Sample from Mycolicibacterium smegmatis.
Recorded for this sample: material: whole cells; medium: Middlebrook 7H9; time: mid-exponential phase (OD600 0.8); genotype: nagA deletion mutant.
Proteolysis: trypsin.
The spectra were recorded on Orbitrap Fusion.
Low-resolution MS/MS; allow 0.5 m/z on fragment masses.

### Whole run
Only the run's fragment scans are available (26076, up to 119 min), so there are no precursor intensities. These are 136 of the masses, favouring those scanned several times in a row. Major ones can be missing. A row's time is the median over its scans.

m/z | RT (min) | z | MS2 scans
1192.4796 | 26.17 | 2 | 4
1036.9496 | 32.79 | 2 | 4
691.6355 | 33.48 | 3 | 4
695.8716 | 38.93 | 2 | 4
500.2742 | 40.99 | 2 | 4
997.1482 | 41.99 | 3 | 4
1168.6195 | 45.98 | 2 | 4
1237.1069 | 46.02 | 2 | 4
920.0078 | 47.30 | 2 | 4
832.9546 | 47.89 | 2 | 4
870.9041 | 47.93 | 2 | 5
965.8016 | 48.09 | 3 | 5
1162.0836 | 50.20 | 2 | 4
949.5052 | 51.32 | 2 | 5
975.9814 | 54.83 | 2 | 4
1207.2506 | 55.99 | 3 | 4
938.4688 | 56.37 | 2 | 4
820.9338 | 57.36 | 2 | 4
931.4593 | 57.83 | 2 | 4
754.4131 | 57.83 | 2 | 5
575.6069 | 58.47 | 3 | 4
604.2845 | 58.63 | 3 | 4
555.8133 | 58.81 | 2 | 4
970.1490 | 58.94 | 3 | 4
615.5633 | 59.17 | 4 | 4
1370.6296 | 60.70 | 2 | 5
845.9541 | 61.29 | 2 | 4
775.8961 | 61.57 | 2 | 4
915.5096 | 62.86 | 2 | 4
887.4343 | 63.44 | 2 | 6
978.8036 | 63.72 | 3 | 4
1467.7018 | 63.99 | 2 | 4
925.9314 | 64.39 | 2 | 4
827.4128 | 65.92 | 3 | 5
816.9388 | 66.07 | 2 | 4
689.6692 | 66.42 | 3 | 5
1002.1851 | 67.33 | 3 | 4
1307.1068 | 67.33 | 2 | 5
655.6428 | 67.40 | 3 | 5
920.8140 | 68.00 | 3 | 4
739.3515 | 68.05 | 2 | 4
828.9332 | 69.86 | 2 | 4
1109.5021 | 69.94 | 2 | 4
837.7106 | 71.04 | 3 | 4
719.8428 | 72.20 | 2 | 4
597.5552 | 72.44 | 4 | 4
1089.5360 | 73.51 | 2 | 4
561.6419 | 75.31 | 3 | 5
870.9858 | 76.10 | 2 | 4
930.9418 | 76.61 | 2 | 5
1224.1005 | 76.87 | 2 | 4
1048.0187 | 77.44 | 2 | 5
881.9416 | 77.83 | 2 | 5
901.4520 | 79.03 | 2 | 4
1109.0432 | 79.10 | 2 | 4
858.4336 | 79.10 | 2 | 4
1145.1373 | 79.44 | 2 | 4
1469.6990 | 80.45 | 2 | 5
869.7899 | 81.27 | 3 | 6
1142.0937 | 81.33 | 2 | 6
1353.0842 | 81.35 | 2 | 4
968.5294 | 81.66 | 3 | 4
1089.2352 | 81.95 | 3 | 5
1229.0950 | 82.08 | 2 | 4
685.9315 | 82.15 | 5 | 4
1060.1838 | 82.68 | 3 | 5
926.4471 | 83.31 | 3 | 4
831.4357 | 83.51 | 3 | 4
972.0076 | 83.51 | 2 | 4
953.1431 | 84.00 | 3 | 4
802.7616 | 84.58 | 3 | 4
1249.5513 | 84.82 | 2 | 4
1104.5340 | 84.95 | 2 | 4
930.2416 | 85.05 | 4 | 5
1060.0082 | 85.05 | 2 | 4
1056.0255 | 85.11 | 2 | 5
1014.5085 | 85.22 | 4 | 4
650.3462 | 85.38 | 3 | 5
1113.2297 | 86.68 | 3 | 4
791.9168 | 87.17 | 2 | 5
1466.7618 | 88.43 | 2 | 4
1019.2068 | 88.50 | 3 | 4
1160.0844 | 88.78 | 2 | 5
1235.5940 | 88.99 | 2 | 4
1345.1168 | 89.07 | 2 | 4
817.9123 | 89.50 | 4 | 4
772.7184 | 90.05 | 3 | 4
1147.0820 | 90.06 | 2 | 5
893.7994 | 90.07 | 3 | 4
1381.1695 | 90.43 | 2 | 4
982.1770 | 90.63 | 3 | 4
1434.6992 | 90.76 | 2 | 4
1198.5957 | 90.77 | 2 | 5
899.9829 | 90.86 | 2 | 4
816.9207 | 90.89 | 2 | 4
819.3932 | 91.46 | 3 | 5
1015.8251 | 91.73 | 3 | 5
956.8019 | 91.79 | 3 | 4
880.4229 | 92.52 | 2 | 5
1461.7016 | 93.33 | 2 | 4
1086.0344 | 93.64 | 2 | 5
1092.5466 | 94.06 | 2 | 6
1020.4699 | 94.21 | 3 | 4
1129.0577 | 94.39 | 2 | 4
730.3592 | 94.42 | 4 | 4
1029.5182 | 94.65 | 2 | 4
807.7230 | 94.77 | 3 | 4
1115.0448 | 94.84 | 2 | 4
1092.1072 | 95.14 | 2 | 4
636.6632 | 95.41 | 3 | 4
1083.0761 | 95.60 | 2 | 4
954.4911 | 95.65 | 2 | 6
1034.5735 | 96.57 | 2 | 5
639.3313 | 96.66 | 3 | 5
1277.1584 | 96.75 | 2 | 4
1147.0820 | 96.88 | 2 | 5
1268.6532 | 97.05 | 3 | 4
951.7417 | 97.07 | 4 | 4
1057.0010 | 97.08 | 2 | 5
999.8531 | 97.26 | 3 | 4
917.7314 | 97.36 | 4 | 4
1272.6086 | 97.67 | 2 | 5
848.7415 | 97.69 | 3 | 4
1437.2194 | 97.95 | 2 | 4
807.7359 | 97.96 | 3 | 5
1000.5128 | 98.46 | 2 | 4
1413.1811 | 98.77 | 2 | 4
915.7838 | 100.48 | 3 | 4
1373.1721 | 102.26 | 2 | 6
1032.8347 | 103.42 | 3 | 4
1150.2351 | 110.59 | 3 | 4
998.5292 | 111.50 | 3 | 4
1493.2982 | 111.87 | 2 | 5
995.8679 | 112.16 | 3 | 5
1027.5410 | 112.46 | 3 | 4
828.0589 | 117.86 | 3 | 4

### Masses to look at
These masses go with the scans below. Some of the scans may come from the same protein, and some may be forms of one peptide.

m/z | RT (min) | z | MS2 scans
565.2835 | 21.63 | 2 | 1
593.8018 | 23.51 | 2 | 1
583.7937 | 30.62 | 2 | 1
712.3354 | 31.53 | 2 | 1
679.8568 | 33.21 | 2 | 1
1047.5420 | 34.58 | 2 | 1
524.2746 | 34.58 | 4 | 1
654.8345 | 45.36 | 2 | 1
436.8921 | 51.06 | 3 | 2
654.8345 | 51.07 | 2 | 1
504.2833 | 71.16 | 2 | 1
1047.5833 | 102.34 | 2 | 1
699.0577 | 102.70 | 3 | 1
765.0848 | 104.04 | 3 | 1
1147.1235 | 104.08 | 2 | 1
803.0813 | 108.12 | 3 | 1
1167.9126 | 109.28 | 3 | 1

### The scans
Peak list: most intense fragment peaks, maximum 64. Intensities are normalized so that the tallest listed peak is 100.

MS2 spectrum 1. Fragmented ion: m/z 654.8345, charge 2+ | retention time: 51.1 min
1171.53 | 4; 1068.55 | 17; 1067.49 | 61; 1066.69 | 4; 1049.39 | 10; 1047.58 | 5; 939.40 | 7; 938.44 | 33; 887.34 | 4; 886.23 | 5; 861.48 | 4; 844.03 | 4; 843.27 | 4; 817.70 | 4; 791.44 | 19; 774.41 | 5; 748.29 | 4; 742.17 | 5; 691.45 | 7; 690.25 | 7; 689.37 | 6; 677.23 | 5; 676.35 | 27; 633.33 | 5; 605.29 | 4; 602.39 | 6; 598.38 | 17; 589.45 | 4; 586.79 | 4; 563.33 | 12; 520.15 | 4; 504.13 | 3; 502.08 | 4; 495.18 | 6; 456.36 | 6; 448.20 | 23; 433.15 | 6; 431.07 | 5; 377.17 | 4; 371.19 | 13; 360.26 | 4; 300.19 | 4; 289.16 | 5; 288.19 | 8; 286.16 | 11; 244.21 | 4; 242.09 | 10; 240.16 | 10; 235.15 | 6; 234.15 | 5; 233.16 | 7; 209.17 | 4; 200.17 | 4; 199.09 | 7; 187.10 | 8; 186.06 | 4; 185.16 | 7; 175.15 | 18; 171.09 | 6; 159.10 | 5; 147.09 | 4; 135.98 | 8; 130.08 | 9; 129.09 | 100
Peptide candidates:
1. IKEFDIDAAMR (prob. 99%)
Fragment ions: {"y1": 175.15, "y3": 377.17, "y4": 448.20, "y5": 563.33, "y6": 676.35, "y7": 791.44, "y8": 938.44, "y9": 1067.49, "y10++": 598.38, "b2": 242.09, "b3": 371.19, "b5": 633.33, "b7": 861.48, "y2-H2O": 288.19, "y3-NH3": 360.26, "y7-NH3": 774.41, "y9-H2O": 1049.39, "a5": 605.29, "y6 isotope": 677.23, "y8 isotope": 939.40, "y9 isotope": 1068.55}

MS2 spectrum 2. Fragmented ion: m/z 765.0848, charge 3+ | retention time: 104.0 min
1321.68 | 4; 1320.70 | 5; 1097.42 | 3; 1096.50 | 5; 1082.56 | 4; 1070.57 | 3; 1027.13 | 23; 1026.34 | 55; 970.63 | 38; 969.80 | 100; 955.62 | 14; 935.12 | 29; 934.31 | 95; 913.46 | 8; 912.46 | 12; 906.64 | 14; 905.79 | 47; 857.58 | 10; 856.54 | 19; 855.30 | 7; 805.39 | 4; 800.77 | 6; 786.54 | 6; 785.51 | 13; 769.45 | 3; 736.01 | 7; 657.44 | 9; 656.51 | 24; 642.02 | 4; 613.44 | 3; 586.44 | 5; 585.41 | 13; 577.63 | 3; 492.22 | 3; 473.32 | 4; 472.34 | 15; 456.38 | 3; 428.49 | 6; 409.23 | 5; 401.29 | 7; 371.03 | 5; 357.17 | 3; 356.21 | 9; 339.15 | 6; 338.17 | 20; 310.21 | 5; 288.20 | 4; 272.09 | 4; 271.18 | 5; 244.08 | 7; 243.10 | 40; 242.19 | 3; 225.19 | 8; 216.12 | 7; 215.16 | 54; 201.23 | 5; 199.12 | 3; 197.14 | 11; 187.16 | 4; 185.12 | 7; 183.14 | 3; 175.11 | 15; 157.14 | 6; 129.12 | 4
Peptide candidates:
1. ELLAGPIERDEDVAEALALLR (prob. 99%)
Fragment ions: {"y1": 175.11, "y2": 288.20, "y3": 401.29, "y3++": 201.23, "y4": 472.34, "y5": 585.41, "y6": 656.51, "y7": 785.51, "y8": 856.54, "y9": 955.62, "y10": 1070.57, "y13++": 736.01, "y16++": 905.79, "y17++": 934.31, "y18++": 969.80, "y19++": 1026.34, "y20++": 1082.56, "b2": 243.10, "b3": 356.21, "y1-H2O": 157.14, "y2-NH3": 271.18, "b2-H2O": 225.19, "b3-H2O": 338.17, "b4-H2O": 409.23, "b8-H2O": 805.39, "b12-H2O": 1320.70, "a2": 215.16, "b3 isotope": 357.17, "y4 isotope": 473.32, "y5 isotope": 586.44, "y6 isotope": 657.44, "y7 isotope": 786.54, "y8 isotope": 857.58}

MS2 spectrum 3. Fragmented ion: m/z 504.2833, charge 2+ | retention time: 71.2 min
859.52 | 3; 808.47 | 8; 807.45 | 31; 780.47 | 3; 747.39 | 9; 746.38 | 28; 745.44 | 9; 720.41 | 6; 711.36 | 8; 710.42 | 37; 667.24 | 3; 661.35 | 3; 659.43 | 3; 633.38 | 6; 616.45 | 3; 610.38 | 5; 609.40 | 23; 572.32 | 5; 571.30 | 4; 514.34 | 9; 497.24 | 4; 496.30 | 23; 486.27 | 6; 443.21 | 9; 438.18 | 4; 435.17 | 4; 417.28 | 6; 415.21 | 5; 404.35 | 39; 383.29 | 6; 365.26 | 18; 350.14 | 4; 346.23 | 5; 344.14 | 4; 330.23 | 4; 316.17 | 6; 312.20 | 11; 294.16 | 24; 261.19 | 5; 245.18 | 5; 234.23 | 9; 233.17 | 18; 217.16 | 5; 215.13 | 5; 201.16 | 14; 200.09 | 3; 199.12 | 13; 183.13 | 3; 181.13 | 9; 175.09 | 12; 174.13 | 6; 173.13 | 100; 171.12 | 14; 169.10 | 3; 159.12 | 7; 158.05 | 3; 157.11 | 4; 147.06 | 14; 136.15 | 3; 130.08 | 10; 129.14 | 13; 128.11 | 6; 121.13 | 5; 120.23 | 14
Peptide candidates:
1. SIPTLMAFK (prob. 99%)
Fragment ions: {"y1": 147.06, "y2": 294.16, "y3": 365.26, "y4": 496.30, "y5": 609.40, "y6": 710.42, "y7": 807.45, "y7++": 404.35, "b2": 201.16, "y1-H2O": 129.14, "b2-H2O": 183.13, "a2": 173.13, "imm. F": 120.23, "y4 isotope": 497.24, "y5 isotope": 610.38, "y6 isotope": 711.36, "y7 isotope": 808.47}

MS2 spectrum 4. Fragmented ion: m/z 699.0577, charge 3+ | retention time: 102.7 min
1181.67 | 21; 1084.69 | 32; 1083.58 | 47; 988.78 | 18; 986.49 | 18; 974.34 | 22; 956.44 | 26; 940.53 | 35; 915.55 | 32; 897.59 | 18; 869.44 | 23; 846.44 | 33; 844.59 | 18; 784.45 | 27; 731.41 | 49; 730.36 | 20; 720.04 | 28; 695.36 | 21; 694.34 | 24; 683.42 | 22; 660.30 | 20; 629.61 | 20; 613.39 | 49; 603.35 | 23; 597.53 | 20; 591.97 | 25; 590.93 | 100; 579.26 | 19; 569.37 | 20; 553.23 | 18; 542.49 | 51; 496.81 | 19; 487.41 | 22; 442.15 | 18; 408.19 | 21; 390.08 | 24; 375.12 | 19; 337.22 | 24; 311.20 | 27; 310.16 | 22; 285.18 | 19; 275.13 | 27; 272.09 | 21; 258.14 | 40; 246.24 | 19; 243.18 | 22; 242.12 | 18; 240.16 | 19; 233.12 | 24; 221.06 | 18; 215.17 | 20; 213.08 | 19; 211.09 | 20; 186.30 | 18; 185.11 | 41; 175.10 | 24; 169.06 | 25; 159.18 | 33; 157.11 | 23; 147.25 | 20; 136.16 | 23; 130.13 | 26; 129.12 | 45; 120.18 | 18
Peptide candidates:
1. LVFNQAGALPPAALEDLVQK selected as M+1 (prob. 98%)
Fragment ions: {"y1": 147.25, "y2": 275.13, "y4": 487.41, "y6": 731.41, "y7": 844.59, "y8": 915.55, "y9": 986.49, "y10": 1083.58, "y10++": 542.49, "y11++": 590.93, "b2": 213.08, "b7": 730.36, "y1-H2O": 129.12, "y2-NH3": 258.14, "b8-NH3": 784.45, "a2": 185.11, "y8-H2O or b9-NH3": 897.59, "imm. F": 120.18, "y10 isotope": 1084.69}

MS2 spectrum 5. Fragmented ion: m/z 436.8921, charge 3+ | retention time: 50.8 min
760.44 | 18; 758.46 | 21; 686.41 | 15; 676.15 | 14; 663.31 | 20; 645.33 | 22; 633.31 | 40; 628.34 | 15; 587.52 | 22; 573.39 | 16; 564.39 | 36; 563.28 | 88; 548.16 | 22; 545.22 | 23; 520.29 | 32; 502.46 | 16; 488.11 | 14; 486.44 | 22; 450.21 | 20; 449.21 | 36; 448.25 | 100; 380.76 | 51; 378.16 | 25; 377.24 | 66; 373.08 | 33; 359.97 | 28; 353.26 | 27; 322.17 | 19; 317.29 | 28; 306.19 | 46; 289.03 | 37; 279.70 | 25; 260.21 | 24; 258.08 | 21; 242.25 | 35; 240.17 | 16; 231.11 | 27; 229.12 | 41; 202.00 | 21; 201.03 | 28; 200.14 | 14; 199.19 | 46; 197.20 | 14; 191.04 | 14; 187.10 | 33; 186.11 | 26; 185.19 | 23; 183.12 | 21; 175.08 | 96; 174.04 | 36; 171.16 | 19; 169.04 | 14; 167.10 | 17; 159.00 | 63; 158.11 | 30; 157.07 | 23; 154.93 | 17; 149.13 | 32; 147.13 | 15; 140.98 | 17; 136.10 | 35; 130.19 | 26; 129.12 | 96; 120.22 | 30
Same neutral mass as scan 1, at another charge and at about the same time. The peaks in common include scan 1's b2, b5, y1, y3, y4 and y5.
Peptide candidates:
1. IKEFDIDAAMR (prob. 99%)
Fragment ions: {"y1": 175.08, "y2": 306.19, "y3": 377.24, "y4": 448.25, "y5": 563.28, "b2": 242.25, "b3++": 186.11, "b5": 633.31, "b5++": 317.29, "b9++": 502.46, "y1-NH3": 158.11, "b3-H2O": 353.26, "imm. F": 120.22, "y4 isotope": 449.21, "y5 isotope": 564.39}

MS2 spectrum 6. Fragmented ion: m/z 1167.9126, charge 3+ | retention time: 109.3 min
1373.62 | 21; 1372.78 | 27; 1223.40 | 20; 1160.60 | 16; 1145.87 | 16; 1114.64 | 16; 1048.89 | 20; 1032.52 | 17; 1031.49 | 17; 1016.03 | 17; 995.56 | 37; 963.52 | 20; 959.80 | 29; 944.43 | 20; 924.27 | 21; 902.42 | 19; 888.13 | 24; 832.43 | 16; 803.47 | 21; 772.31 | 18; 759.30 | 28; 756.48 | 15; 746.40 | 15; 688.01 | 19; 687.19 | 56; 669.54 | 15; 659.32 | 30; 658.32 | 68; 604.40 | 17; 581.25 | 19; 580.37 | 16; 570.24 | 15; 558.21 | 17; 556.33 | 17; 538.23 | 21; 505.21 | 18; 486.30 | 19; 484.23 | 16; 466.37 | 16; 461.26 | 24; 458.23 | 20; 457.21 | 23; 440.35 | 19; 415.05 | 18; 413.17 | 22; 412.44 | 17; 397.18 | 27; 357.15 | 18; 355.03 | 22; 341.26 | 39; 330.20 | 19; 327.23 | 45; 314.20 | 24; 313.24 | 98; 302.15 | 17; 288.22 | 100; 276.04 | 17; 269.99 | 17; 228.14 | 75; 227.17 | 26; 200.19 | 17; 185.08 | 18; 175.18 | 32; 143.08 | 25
Peptide candidates:
1. LGGIVGTAFQIADDIIDIDSDPDESGKTPGTDLR (prob. 90%)
Fragment ions: {"y1": 175.18, "y2": 288.22, "y6": 658.32, "y7": 759.30, "y9": 944.43, "y10": 1031.49, "y11": 1160.60, "y13": 1372.78, "y13++": 687.19, "y17++": 902.42, "y19++": 1016.03, "y23++": 1223.40, "b3": 228.14, "b4": 341.26, "b5": 440.35, "b8": 669.54, "y4-H2O": 486.30, "b7-H2O": 580.37, "a2": 143.08, "a3": 200.19, "a4": 313.24, "y6 isotope": 659.32, "y13 isotope": 1373.62}

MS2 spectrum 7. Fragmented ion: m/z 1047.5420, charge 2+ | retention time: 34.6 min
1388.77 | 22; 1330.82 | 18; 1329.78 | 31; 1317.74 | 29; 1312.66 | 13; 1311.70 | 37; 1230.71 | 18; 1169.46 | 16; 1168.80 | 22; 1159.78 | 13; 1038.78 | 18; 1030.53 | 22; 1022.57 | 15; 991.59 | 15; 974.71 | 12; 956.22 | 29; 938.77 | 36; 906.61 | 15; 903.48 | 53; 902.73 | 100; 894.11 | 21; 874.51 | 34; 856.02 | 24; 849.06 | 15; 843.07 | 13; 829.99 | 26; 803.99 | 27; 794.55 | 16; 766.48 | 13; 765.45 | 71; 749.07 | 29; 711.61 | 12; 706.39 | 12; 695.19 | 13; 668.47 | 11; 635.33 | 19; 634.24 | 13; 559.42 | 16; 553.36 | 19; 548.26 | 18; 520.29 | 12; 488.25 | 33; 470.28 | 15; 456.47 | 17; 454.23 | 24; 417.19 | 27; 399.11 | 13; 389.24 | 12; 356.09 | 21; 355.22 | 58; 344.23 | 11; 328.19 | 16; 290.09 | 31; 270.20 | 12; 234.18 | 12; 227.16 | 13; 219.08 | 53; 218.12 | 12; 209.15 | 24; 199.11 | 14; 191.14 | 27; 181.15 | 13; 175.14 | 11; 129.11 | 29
Peptide candidates:
1. AFAPTFAASAEKHPDVVHAK (prob. 99%)
Fragment ions: {"y2": 218.12, "y3": 355.22, "y4": 454.23, "y5": 553.36, "y6": 668.47, "y7": 765.45, "y9": 1030.53, "y10": 1159.78, "y11": 1230.71, "y12": 1317.74, "y13": 1388.77, "y15++": 803.99, "y18++": 938.77, "b2": 219.08, "b3": 290.09, "b5": 488.25, "b6": 635.33, "b7": 706.39, "b13": 1329.78, "b19++": 974.71, "y1-H2O": 129.11, "b5-H2O": 470.28, "b13-H2O": 1311.70, "a2": 191.14, "y17++ or y8": 902.73, "precursor-H2O++": 1038.78, "y7 isotope": 766.48, "b13 isotope": 1330.82}

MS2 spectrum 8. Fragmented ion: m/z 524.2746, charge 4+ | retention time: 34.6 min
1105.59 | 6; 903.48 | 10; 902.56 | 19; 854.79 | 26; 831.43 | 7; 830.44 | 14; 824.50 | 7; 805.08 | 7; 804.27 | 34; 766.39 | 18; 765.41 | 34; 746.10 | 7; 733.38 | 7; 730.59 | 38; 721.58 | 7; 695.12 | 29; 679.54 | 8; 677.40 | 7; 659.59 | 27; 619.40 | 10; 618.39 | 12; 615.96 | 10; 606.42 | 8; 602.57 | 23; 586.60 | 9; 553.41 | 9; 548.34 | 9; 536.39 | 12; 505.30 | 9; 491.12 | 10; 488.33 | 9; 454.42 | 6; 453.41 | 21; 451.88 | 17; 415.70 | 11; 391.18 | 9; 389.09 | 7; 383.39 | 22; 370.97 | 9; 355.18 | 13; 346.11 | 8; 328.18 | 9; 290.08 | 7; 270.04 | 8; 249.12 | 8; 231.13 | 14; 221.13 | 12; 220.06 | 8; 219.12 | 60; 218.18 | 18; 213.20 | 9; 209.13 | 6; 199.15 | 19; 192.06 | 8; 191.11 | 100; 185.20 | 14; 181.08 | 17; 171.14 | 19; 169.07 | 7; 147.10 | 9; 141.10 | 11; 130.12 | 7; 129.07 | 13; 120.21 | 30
The same neutral mass as scan 7, in a different charge state and at about the same time. The peaks in common include scan 7's b2, b3, b5, y2, y3, y5, y7 and y15++.
Peptide candidates:
1. AFAPTFAASAEKHPDVVHAK (prob. 99%)
Fragment ions: {"y1": 147.10, "y2": 218.18, "y3": 355.18, "y5": 553.41, "y7": 765.41, "y7++": 383.39, "y8": 902.56, "y8++": 451.88, "y11++": 615.96, "y12++": 659.59, "y13++": 695.12, "y14++": 730.59, "y15++": 804.27, "y16++": 854.79, "y17+++": 602.57, "b2": 219.12, "b3": 290.08, "b5": 488.33, "y1-H2O": 129.07, "y14-H2O++": 721.58, "a2": 191.11, "y15+++ or y5-NH3": 536.39, "imm. F": 120.21, "y7 isotope": 766.39, "y8 isotope": 903.48}

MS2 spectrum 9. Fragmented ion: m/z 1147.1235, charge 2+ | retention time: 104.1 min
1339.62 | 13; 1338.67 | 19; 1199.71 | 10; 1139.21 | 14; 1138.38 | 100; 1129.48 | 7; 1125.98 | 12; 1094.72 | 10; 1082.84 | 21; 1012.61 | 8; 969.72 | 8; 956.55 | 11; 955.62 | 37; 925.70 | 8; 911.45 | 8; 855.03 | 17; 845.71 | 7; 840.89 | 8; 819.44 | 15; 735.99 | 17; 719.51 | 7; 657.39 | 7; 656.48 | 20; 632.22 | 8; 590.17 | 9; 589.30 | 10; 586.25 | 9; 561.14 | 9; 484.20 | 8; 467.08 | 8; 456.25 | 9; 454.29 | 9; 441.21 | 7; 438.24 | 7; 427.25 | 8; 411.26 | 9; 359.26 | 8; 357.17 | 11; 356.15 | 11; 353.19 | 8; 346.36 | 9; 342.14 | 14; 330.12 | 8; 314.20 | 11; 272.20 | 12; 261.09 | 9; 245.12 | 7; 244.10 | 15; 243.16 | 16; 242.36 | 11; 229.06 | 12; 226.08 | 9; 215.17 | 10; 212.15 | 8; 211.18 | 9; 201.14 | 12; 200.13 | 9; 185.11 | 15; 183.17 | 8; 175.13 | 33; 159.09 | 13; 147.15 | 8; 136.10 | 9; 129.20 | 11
Same neutral mass as scan 2, at another charge and at about the same time. Shared peaks include that scan's b2, b3, y1, y6, y9, y13++, y18++ and y20++.
Peptide candidates:
1. ELLAGPIERDEDVAEALALLR (prob. 98%)
Fragment ions: {"y1": 175.13, "y6": 656.48, "y9": 955.62, "y11": 1199.71, "y13++": 735.99, "y18++": 969.72, "y20++": 1082.84, "b2": 243.16, "b3": 356.15, "b4": 427.25, "b5": 484.20, "b10": 1094.72, "b12": 1338.67, "b13++": 719.51, "b15++": 819.44, "b16++": 855.03, "b17++": 911.45, "y4-H2O": 454.29, "a2": 215.17, "a5": 456.25, "precursor-H2O++": 1138.38, "y6 isotope": 657.39, "y9 isotope": 956.55, "b12 isotope": 1339.62}

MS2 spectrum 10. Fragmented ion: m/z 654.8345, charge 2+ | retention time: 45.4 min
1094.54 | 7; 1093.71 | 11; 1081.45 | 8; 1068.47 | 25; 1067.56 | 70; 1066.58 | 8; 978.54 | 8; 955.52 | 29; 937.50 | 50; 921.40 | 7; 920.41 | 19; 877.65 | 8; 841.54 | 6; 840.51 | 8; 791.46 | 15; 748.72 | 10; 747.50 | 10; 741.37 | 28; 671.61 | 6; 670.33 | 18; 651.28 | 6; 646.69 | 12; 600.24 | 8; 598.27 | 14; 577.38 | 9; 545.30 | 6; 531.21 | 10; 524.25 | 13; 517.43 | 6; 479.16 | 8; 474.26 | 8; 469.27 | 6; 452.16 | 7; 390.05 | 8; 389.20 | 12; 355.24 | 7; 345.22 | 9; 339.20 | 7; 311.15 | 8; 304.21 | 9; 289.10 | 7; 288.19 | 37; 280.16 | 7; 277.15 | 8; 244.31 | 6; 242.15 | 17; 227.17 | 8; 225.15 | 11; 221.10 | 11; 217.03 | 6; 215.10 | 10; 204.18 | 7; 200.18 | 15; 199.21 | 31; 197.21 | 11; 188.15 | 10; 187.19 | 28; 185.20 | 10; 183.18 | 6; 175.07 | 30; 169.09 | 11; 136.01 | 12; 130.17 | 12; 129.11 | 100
Same precursor as scan 1, but 6 min earlier. Recurring here: scan 1's b2, y1, y7, y9 and y10++.
Peptide candidates:
1. IKEFDIDAAMR (prob. 95%)
Fragment ions: {"y1": 175.07, "y7": 791.46, "y9": 1067.56, "y10++": 598.27, "b2": 242.15, "y2-H2O": 288.19, "y5-H2O": 545.30, "y8-H2O": 920.41, "b2-NH3": 225.15, "y9 isotope": 1068.47}

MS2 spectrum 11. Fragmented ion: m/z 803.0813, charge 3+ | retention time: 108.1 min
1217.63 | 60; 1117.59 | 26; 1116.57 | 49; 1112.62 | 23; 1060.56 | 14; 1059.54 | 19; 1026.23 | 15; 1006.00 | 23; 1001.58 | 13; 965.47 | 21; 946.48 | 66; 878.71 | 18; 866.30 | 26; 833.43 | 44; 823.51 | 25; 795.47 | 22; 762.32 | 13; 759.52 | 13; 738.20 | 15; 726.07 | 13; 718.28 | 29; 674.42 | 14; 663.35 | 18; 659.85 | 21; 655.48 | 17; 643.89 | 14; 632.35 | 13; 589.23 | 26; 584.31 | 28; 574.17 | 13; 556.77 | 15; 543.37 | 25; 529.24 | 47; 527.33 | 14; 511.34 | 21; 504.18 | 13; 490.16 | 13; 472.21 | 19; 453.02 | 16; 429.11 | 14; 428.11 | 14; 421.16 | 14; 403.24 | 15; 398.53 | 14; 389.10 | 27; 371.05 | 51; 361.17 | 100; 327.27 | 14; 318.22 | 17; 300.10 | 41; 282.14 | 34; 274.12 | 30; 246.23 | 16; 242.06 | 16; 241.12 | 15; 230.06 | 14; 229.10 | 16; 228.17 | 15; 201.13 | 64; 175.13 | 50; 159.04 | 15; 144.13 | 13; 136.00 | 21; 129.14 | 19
Peptide candidates:
1. DLQEEFGLSYLFVAHDLGVVR (prob. 99%)
Fragment ions: {"y1": 175.13, "y2": 274.12, "y5": 543.37, "y7": 795.47, "y9": 965.47, "y10": 1112.62, "y10++": 556.77, "y15++": 823.51, "y18++": 1026.23, "b2": 229.10, "b6": 762.32, "a2": 201.13, "imm. Y": 136.00}

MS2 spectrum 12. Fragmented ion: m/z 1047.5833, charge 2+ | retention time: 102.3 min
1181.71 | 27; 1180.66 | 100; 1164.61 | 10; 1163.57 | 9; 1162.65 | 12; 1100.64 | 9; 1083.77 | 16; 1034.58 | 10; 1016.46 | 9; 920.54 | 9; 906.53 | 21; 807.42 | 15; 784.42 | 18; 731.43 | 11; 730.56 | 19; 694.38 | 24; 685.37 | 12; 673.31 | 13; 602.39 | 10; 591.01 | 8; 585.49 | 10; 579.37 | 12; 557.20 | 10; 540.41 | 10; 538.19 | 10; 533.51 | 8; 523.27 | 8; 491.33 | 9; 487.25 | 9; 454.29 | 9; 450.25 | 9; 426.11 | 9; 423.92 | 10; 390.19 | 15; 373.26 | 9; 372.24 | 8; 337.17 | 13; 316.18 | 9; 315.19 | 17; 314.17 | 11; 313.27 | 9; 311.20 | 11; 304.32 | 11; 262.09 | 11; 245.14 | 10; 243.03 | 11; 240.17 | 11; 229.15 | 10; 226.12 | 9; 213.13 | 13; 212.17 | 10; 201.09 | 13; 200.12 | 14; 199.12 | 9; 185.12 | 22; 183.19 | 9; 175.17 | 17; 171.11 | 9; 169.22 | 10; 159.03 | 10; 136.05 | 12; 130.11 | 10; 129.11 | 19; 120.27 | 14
Peptide candidates:
1. LVFNQAGALPPAALEDLVQK (prob. 90%)
Fragment ions: {"y4": 487.25, "y10": 1083.77, "y11": 1180.66, "y11++": 591.01, "b2": 213.13, "b6": 673.31, "b7": 730.56, "y1-H2O": 129.11, "b8-NH3": 784.42, "a2": 185.12, "y5 or b5": 602.39, "b12-NH3 or y11-H2O": 1162.65, "imm. F": 120.27, "y11 isotope": 1181.71}

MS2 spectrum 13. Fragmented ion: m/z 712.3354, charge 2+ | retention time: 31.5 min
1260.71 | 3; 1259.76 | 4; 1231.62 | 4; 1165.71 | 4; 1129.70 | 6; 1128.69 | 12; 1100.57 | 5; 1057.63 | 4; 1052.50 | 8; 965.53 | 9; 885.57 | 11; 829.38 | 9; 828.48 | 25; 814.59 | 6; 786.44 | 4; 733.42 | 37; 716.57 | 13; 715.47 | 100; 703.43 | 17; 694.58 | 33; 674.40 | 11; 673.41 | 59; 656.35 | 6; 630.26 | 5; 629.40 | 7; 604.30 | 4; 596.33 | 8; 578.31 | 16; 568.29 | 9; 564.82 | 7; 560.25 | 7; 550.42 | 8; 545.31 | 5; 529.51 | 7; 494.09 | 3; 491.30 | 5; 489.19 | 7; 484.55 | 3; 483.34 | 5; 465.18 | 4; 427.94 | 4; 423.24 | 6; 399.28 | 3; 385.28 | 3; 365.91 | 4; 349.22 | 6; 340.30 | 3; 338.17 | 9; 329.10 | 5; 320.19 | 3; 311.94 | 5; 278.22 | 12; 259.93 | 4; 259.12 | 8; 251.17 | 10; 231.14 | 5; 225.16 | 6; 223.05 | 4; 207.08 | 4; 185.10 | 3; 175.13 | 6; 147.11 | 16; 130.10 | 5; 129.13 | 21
Peptide candidates:
1. EELSHLPEC[+57.0215]PGR (prob. 99%)
Fragment ions: {"y1": 175.13, "y3": 329.10, "y4": 489.19, "y6": 715.47, "y7": 828.48, "y8": 965.53, "y8++": 483.34, "y9": 1052.50, "y10": 1165.71, "b2": 259.12, "b5": 596.33, "b5-H2O": 578.31, "b11-H2O": 1231.62, "a2": 231.14, "a5": 568.29, "precursor-H2O++": 703.43, "y6 isotope": 716.57, "y7 isotope": 829.38}

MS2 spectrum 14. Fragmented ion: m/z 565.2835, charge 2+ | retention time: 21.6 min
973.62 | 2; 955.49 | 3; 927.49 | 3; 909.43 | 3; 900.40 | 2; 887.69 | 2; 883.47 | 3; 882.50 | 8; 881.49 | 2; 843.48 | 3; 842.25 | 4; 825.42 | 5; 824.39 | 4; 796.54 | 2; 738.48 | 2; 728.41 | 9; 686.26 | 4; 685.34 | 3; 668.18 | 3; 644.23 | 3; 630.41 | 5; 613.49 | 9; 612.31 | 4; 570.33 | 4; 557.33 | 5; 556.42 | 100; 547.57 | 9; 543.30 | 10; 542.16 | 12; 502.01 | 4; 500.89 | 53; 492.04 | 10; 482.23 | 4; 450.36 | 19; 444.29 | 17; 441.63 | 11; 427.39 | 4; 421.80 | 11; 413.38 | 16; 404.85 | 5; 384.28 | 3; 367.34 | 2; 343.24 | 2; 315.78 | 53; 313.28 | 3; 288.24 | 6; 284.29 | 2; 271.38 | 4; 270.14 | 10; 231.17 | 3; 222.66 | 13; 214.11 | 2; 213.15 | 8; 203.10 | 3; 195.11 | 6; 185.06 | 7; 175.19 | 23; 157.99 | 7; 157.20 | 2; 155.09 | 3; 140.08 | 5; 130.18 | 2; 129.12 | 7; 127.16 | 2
Peptide candidates:
1. ETGPDADRLR (prob. 99%)
Fragment ions: {"y1": 175.19, "y3": 444.29, "y5": 630.41, "y5++": 315.78, "y8++": 450.36, "y9++": 500.89, "b2": 231.17, "b7": 686.26, "b9": 955.49, "y1-H2O": 157.20, "y3-NH3": 427.39, "y5-H2O": 612.31, "y5-NH3": 613.49, "y6-NH3": 728.41, "y8-H2O": 881.49, "y8-NH3": 882.50, "y9-H2O++": 492.04, "b2-H2O": 213.15, "b4-H2O": 367.34, "b5-H2O": 482.23, "a2": 203.10, "b3-H2O or y2-H2O": 270.14, "y7++ or b8++": 421.80, "precursor-H2O++": 556.42, "y8-NH3 isotope": 883.47}

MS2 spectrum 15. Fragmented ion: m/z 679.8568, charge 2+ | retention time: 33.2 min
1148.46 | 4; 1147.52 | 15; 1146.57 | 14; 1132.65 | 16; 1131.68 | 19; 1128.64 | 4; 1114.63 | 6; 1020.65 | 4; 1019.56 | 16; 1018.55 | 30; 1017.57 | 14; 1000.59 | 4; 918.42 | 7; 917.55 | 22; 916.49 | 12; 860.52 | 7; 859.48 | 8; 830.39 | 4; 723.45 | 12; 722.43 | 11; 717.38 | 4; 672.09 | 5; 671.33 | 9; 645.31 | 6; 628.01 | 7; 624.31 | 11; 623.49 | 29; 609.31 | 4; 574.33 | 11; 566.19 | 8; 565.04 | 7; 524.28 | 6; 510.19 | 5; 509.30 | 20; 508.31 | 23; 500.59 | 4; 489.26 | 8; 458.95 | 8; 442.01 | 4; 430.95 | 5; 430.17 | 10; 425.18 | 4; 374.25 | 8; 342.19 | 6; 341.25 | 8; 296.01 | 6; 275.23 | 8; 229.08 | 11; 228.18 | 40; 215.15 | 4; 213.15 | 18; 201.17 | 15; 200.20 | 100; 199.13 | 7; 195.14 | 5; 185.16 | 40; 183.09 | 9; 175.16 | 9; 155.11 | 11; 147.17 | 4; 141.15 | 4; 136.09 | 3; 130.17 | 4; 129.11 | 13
Peptide candidates:
1. IVETGHVDGLYR (prob. 99%)
Fragment ions: {"y1": 175.16, "y4": 508.31, "y6": 722.43, "y7": 859.48, "y7++": 430.17, "y8": 916.49, "y8++": 458.95, "y9": 1017.57, "y10": 1146.57, "b2": 213.15, "b3": 342.19, "y9-NH3": 1000.59, "y10-H2O": 1128.64, "b2-H2O": 195.14, "b4-H2O": 425.18, "a2": 185.16, "y11++ or y5": 623.49, "imm. Y": 136.09}

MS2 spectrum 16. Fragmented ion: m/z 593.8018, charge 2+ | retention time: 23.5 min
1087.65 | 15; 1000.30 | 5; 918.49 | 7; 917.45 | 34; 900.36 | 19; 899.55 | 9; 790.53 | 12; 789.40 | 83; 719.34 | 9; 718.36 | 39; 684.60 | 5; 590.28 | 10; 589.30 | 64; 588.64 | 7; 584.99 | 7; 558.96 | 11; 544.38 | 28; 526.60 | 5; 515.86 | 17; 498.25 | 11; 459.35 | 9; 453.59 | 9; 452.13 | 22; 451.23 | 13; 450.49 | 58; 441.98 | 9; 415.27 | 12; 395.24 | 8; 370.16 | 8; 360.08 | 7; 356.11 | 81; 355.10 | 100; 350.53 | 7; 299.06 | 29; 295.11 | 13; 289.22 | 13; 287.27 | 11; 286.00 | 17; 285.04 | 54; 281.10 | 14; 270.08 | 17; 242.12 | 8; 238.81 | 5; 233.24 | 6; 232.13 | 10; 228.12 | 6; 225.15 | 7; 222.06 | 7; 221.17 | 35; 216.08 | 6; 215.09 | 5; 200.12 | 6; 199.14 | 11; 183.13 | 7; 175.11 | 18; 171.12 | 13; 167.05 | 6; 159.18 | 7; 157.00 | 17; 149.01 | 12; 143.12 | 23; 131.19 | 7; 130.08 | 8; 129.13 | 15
Peptide candidates:
1. VGLQAEHYNR (prob. 99%)
Fragment ions: {"y1": 175.11, "y2": 289.22, "y3": 452.13, "y4": 589.30, "y5": 718.36, "y6": 789.40, "y6++": 395.24, "y7": 917.45, "y7++": 459.35, "y8++": 515.86, "y9": 1087.65, "y9++": 544.38, "b3": 270.08, "b5-H2O": 451.23, "a2": 129.13, "a3": 242.12, "a4": 370.16, "precursor-H2O++": 584.99, "y4 isotope": 590.28, "y5 isotope": 719.34, "y6 isotope": 790.53, "y7 isotope": 918.49}

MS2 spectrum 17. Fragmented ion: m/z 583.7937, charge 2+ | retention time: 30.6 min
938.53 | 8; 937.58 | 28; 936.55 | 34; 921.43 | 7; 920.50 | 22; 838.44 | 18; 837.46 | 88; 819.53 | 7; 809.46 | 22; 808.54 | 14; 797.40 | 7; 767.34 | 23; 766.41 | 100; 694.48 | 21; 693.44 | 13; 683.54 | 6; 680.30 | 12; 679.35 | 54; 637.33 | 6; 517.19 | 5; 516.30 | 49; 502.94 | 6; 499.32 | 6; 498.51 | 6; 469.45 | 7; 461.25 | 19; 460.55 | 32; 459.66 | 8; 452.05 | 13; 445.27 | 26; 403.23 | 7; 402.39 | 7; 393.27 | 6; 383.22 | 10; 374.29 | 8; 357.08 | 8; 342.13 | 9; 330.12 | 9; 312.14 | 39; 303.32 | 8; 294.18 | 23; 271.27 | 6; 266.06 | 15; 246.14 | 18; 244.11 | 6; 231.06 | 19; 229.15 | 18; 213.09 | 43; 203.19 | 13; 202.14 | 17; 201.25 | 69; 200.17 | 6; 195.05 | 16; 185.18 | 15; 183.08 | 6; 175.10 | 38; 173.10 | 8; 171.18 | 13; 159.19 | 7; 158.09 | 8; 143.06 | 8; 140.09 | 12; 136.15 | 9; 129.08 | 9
Peptide candidates:
1. ETVASYAAQAR (prob. 99%)
Fragment ions: {"y1": 175.10, "y2": 246.14, "y3": 374.29, "y4": 445.27, "y5": 516.30, "y6": 679.35, "y7": 766.41, "y8": 837.46, "y9": 936.55, "b2": 231.06, "b3": 330.12, "b9": 921.43, "y1-NH3": 158.09, "y2-NH3": 229.15, "y5-NH3": 499.32, "y8-H2O": 819.53, "b2-H2O": 213.09, "b3-H2O": 312.14, "b4-H2O": 383.22, "imm. Y": 136.15, "y5 isotope": 517.19, "y6 isotope": 680.30, "y7 isotope": 767.34, "y8 isotope": 838.44}

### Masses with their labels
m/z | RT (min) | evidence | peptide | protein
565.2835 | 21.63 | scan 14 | ETGPDADRLR | Bifunctional short chain isoprenyl diphosphate synthase (A0QRI9)
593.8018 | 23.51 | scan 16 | VGLQAEHYNR | Oligopeptide transport ATP-binding protein AppF (A0QQ61)
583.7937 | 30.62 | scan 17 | ETVASYAAQAR | Bifunctional short chain isoprenyl diphosphate synthase (A0QRI9)
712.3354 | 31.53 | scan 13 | EELSHLPEC[+57.0215]PGR | Bifunctional short chain isoprenyl diphosphate synthase (A0QRI9)
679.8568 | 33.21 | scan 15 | IVETGHVDGLYR | Oligopeptide transport ATP-binding protein AppF (A0QQ61)
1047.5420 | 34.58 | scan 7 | AFAPTFAASAEKHPDVVHAK | trx
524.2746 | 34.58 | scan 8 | AFAPTFAASAEKHPDVVHAK | trx
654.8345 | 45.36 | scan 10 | IKEFDIDAAMR | trx
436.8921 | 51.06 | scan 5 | IKEFDIDAAMR | trx
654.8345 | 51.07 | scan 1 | IKEFDIDAAMR | trx
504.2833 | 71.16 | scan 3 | SIPTLMAFK | trx
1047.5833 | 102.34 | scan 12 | LVFNQAGALPPAALEDLVQK | trx
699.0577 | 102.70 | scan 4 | LVFNQAGALPPAALEDLVQK selected as M+1 | trx
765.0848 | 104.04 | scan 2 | ELLAGPIERDEDVAEALALLR | Bifunctional short chain isoprenyl diphosphate synthase (A0QRI9)
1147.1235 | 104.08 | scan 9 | ELLAGPIERDEDVAEALALLR | Bifunctional short chain isoprenyl diphosphate synthase (A0QRI9)
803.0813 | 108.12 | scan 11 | DLQEEFGLSYLFVAHDLGVVR | Oligopeptide transport ATP-binding protein AppF (A0QQ61)
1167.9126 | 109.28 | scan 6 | LGGIVGTAFQIADDIIDIDSDPDESGKTPGTDLR | Bifunctional short chain isoprenyl diphosphate synthase (A0QRI9)

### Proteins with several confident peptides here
- Scans 1, 3, 4, 5, 7, 8, 10 and 12: 4 peptides of Thioredoxin (trx, A0QX15). These scans cover residues 35-54, 71-79 and 83-113 of its 124 residues.
- Scans 2, 6, 9, 13, 14 and 17: 5 peptides of Bifunctional short chain isoprenyl diphosphate synthase (MSMEG_1133, A0QRI9). These scans cover residues 205-238, 252-282 and 292-314 of its 329 residues.
- Scans 11, 15 and 16: 3 peptides of Oligopeptide transport ATP-binding protein AppF (MSMEG_0639, A0QQ61). These scans cover residues 142-151, 200-220 and 234-245 of its 336 residues.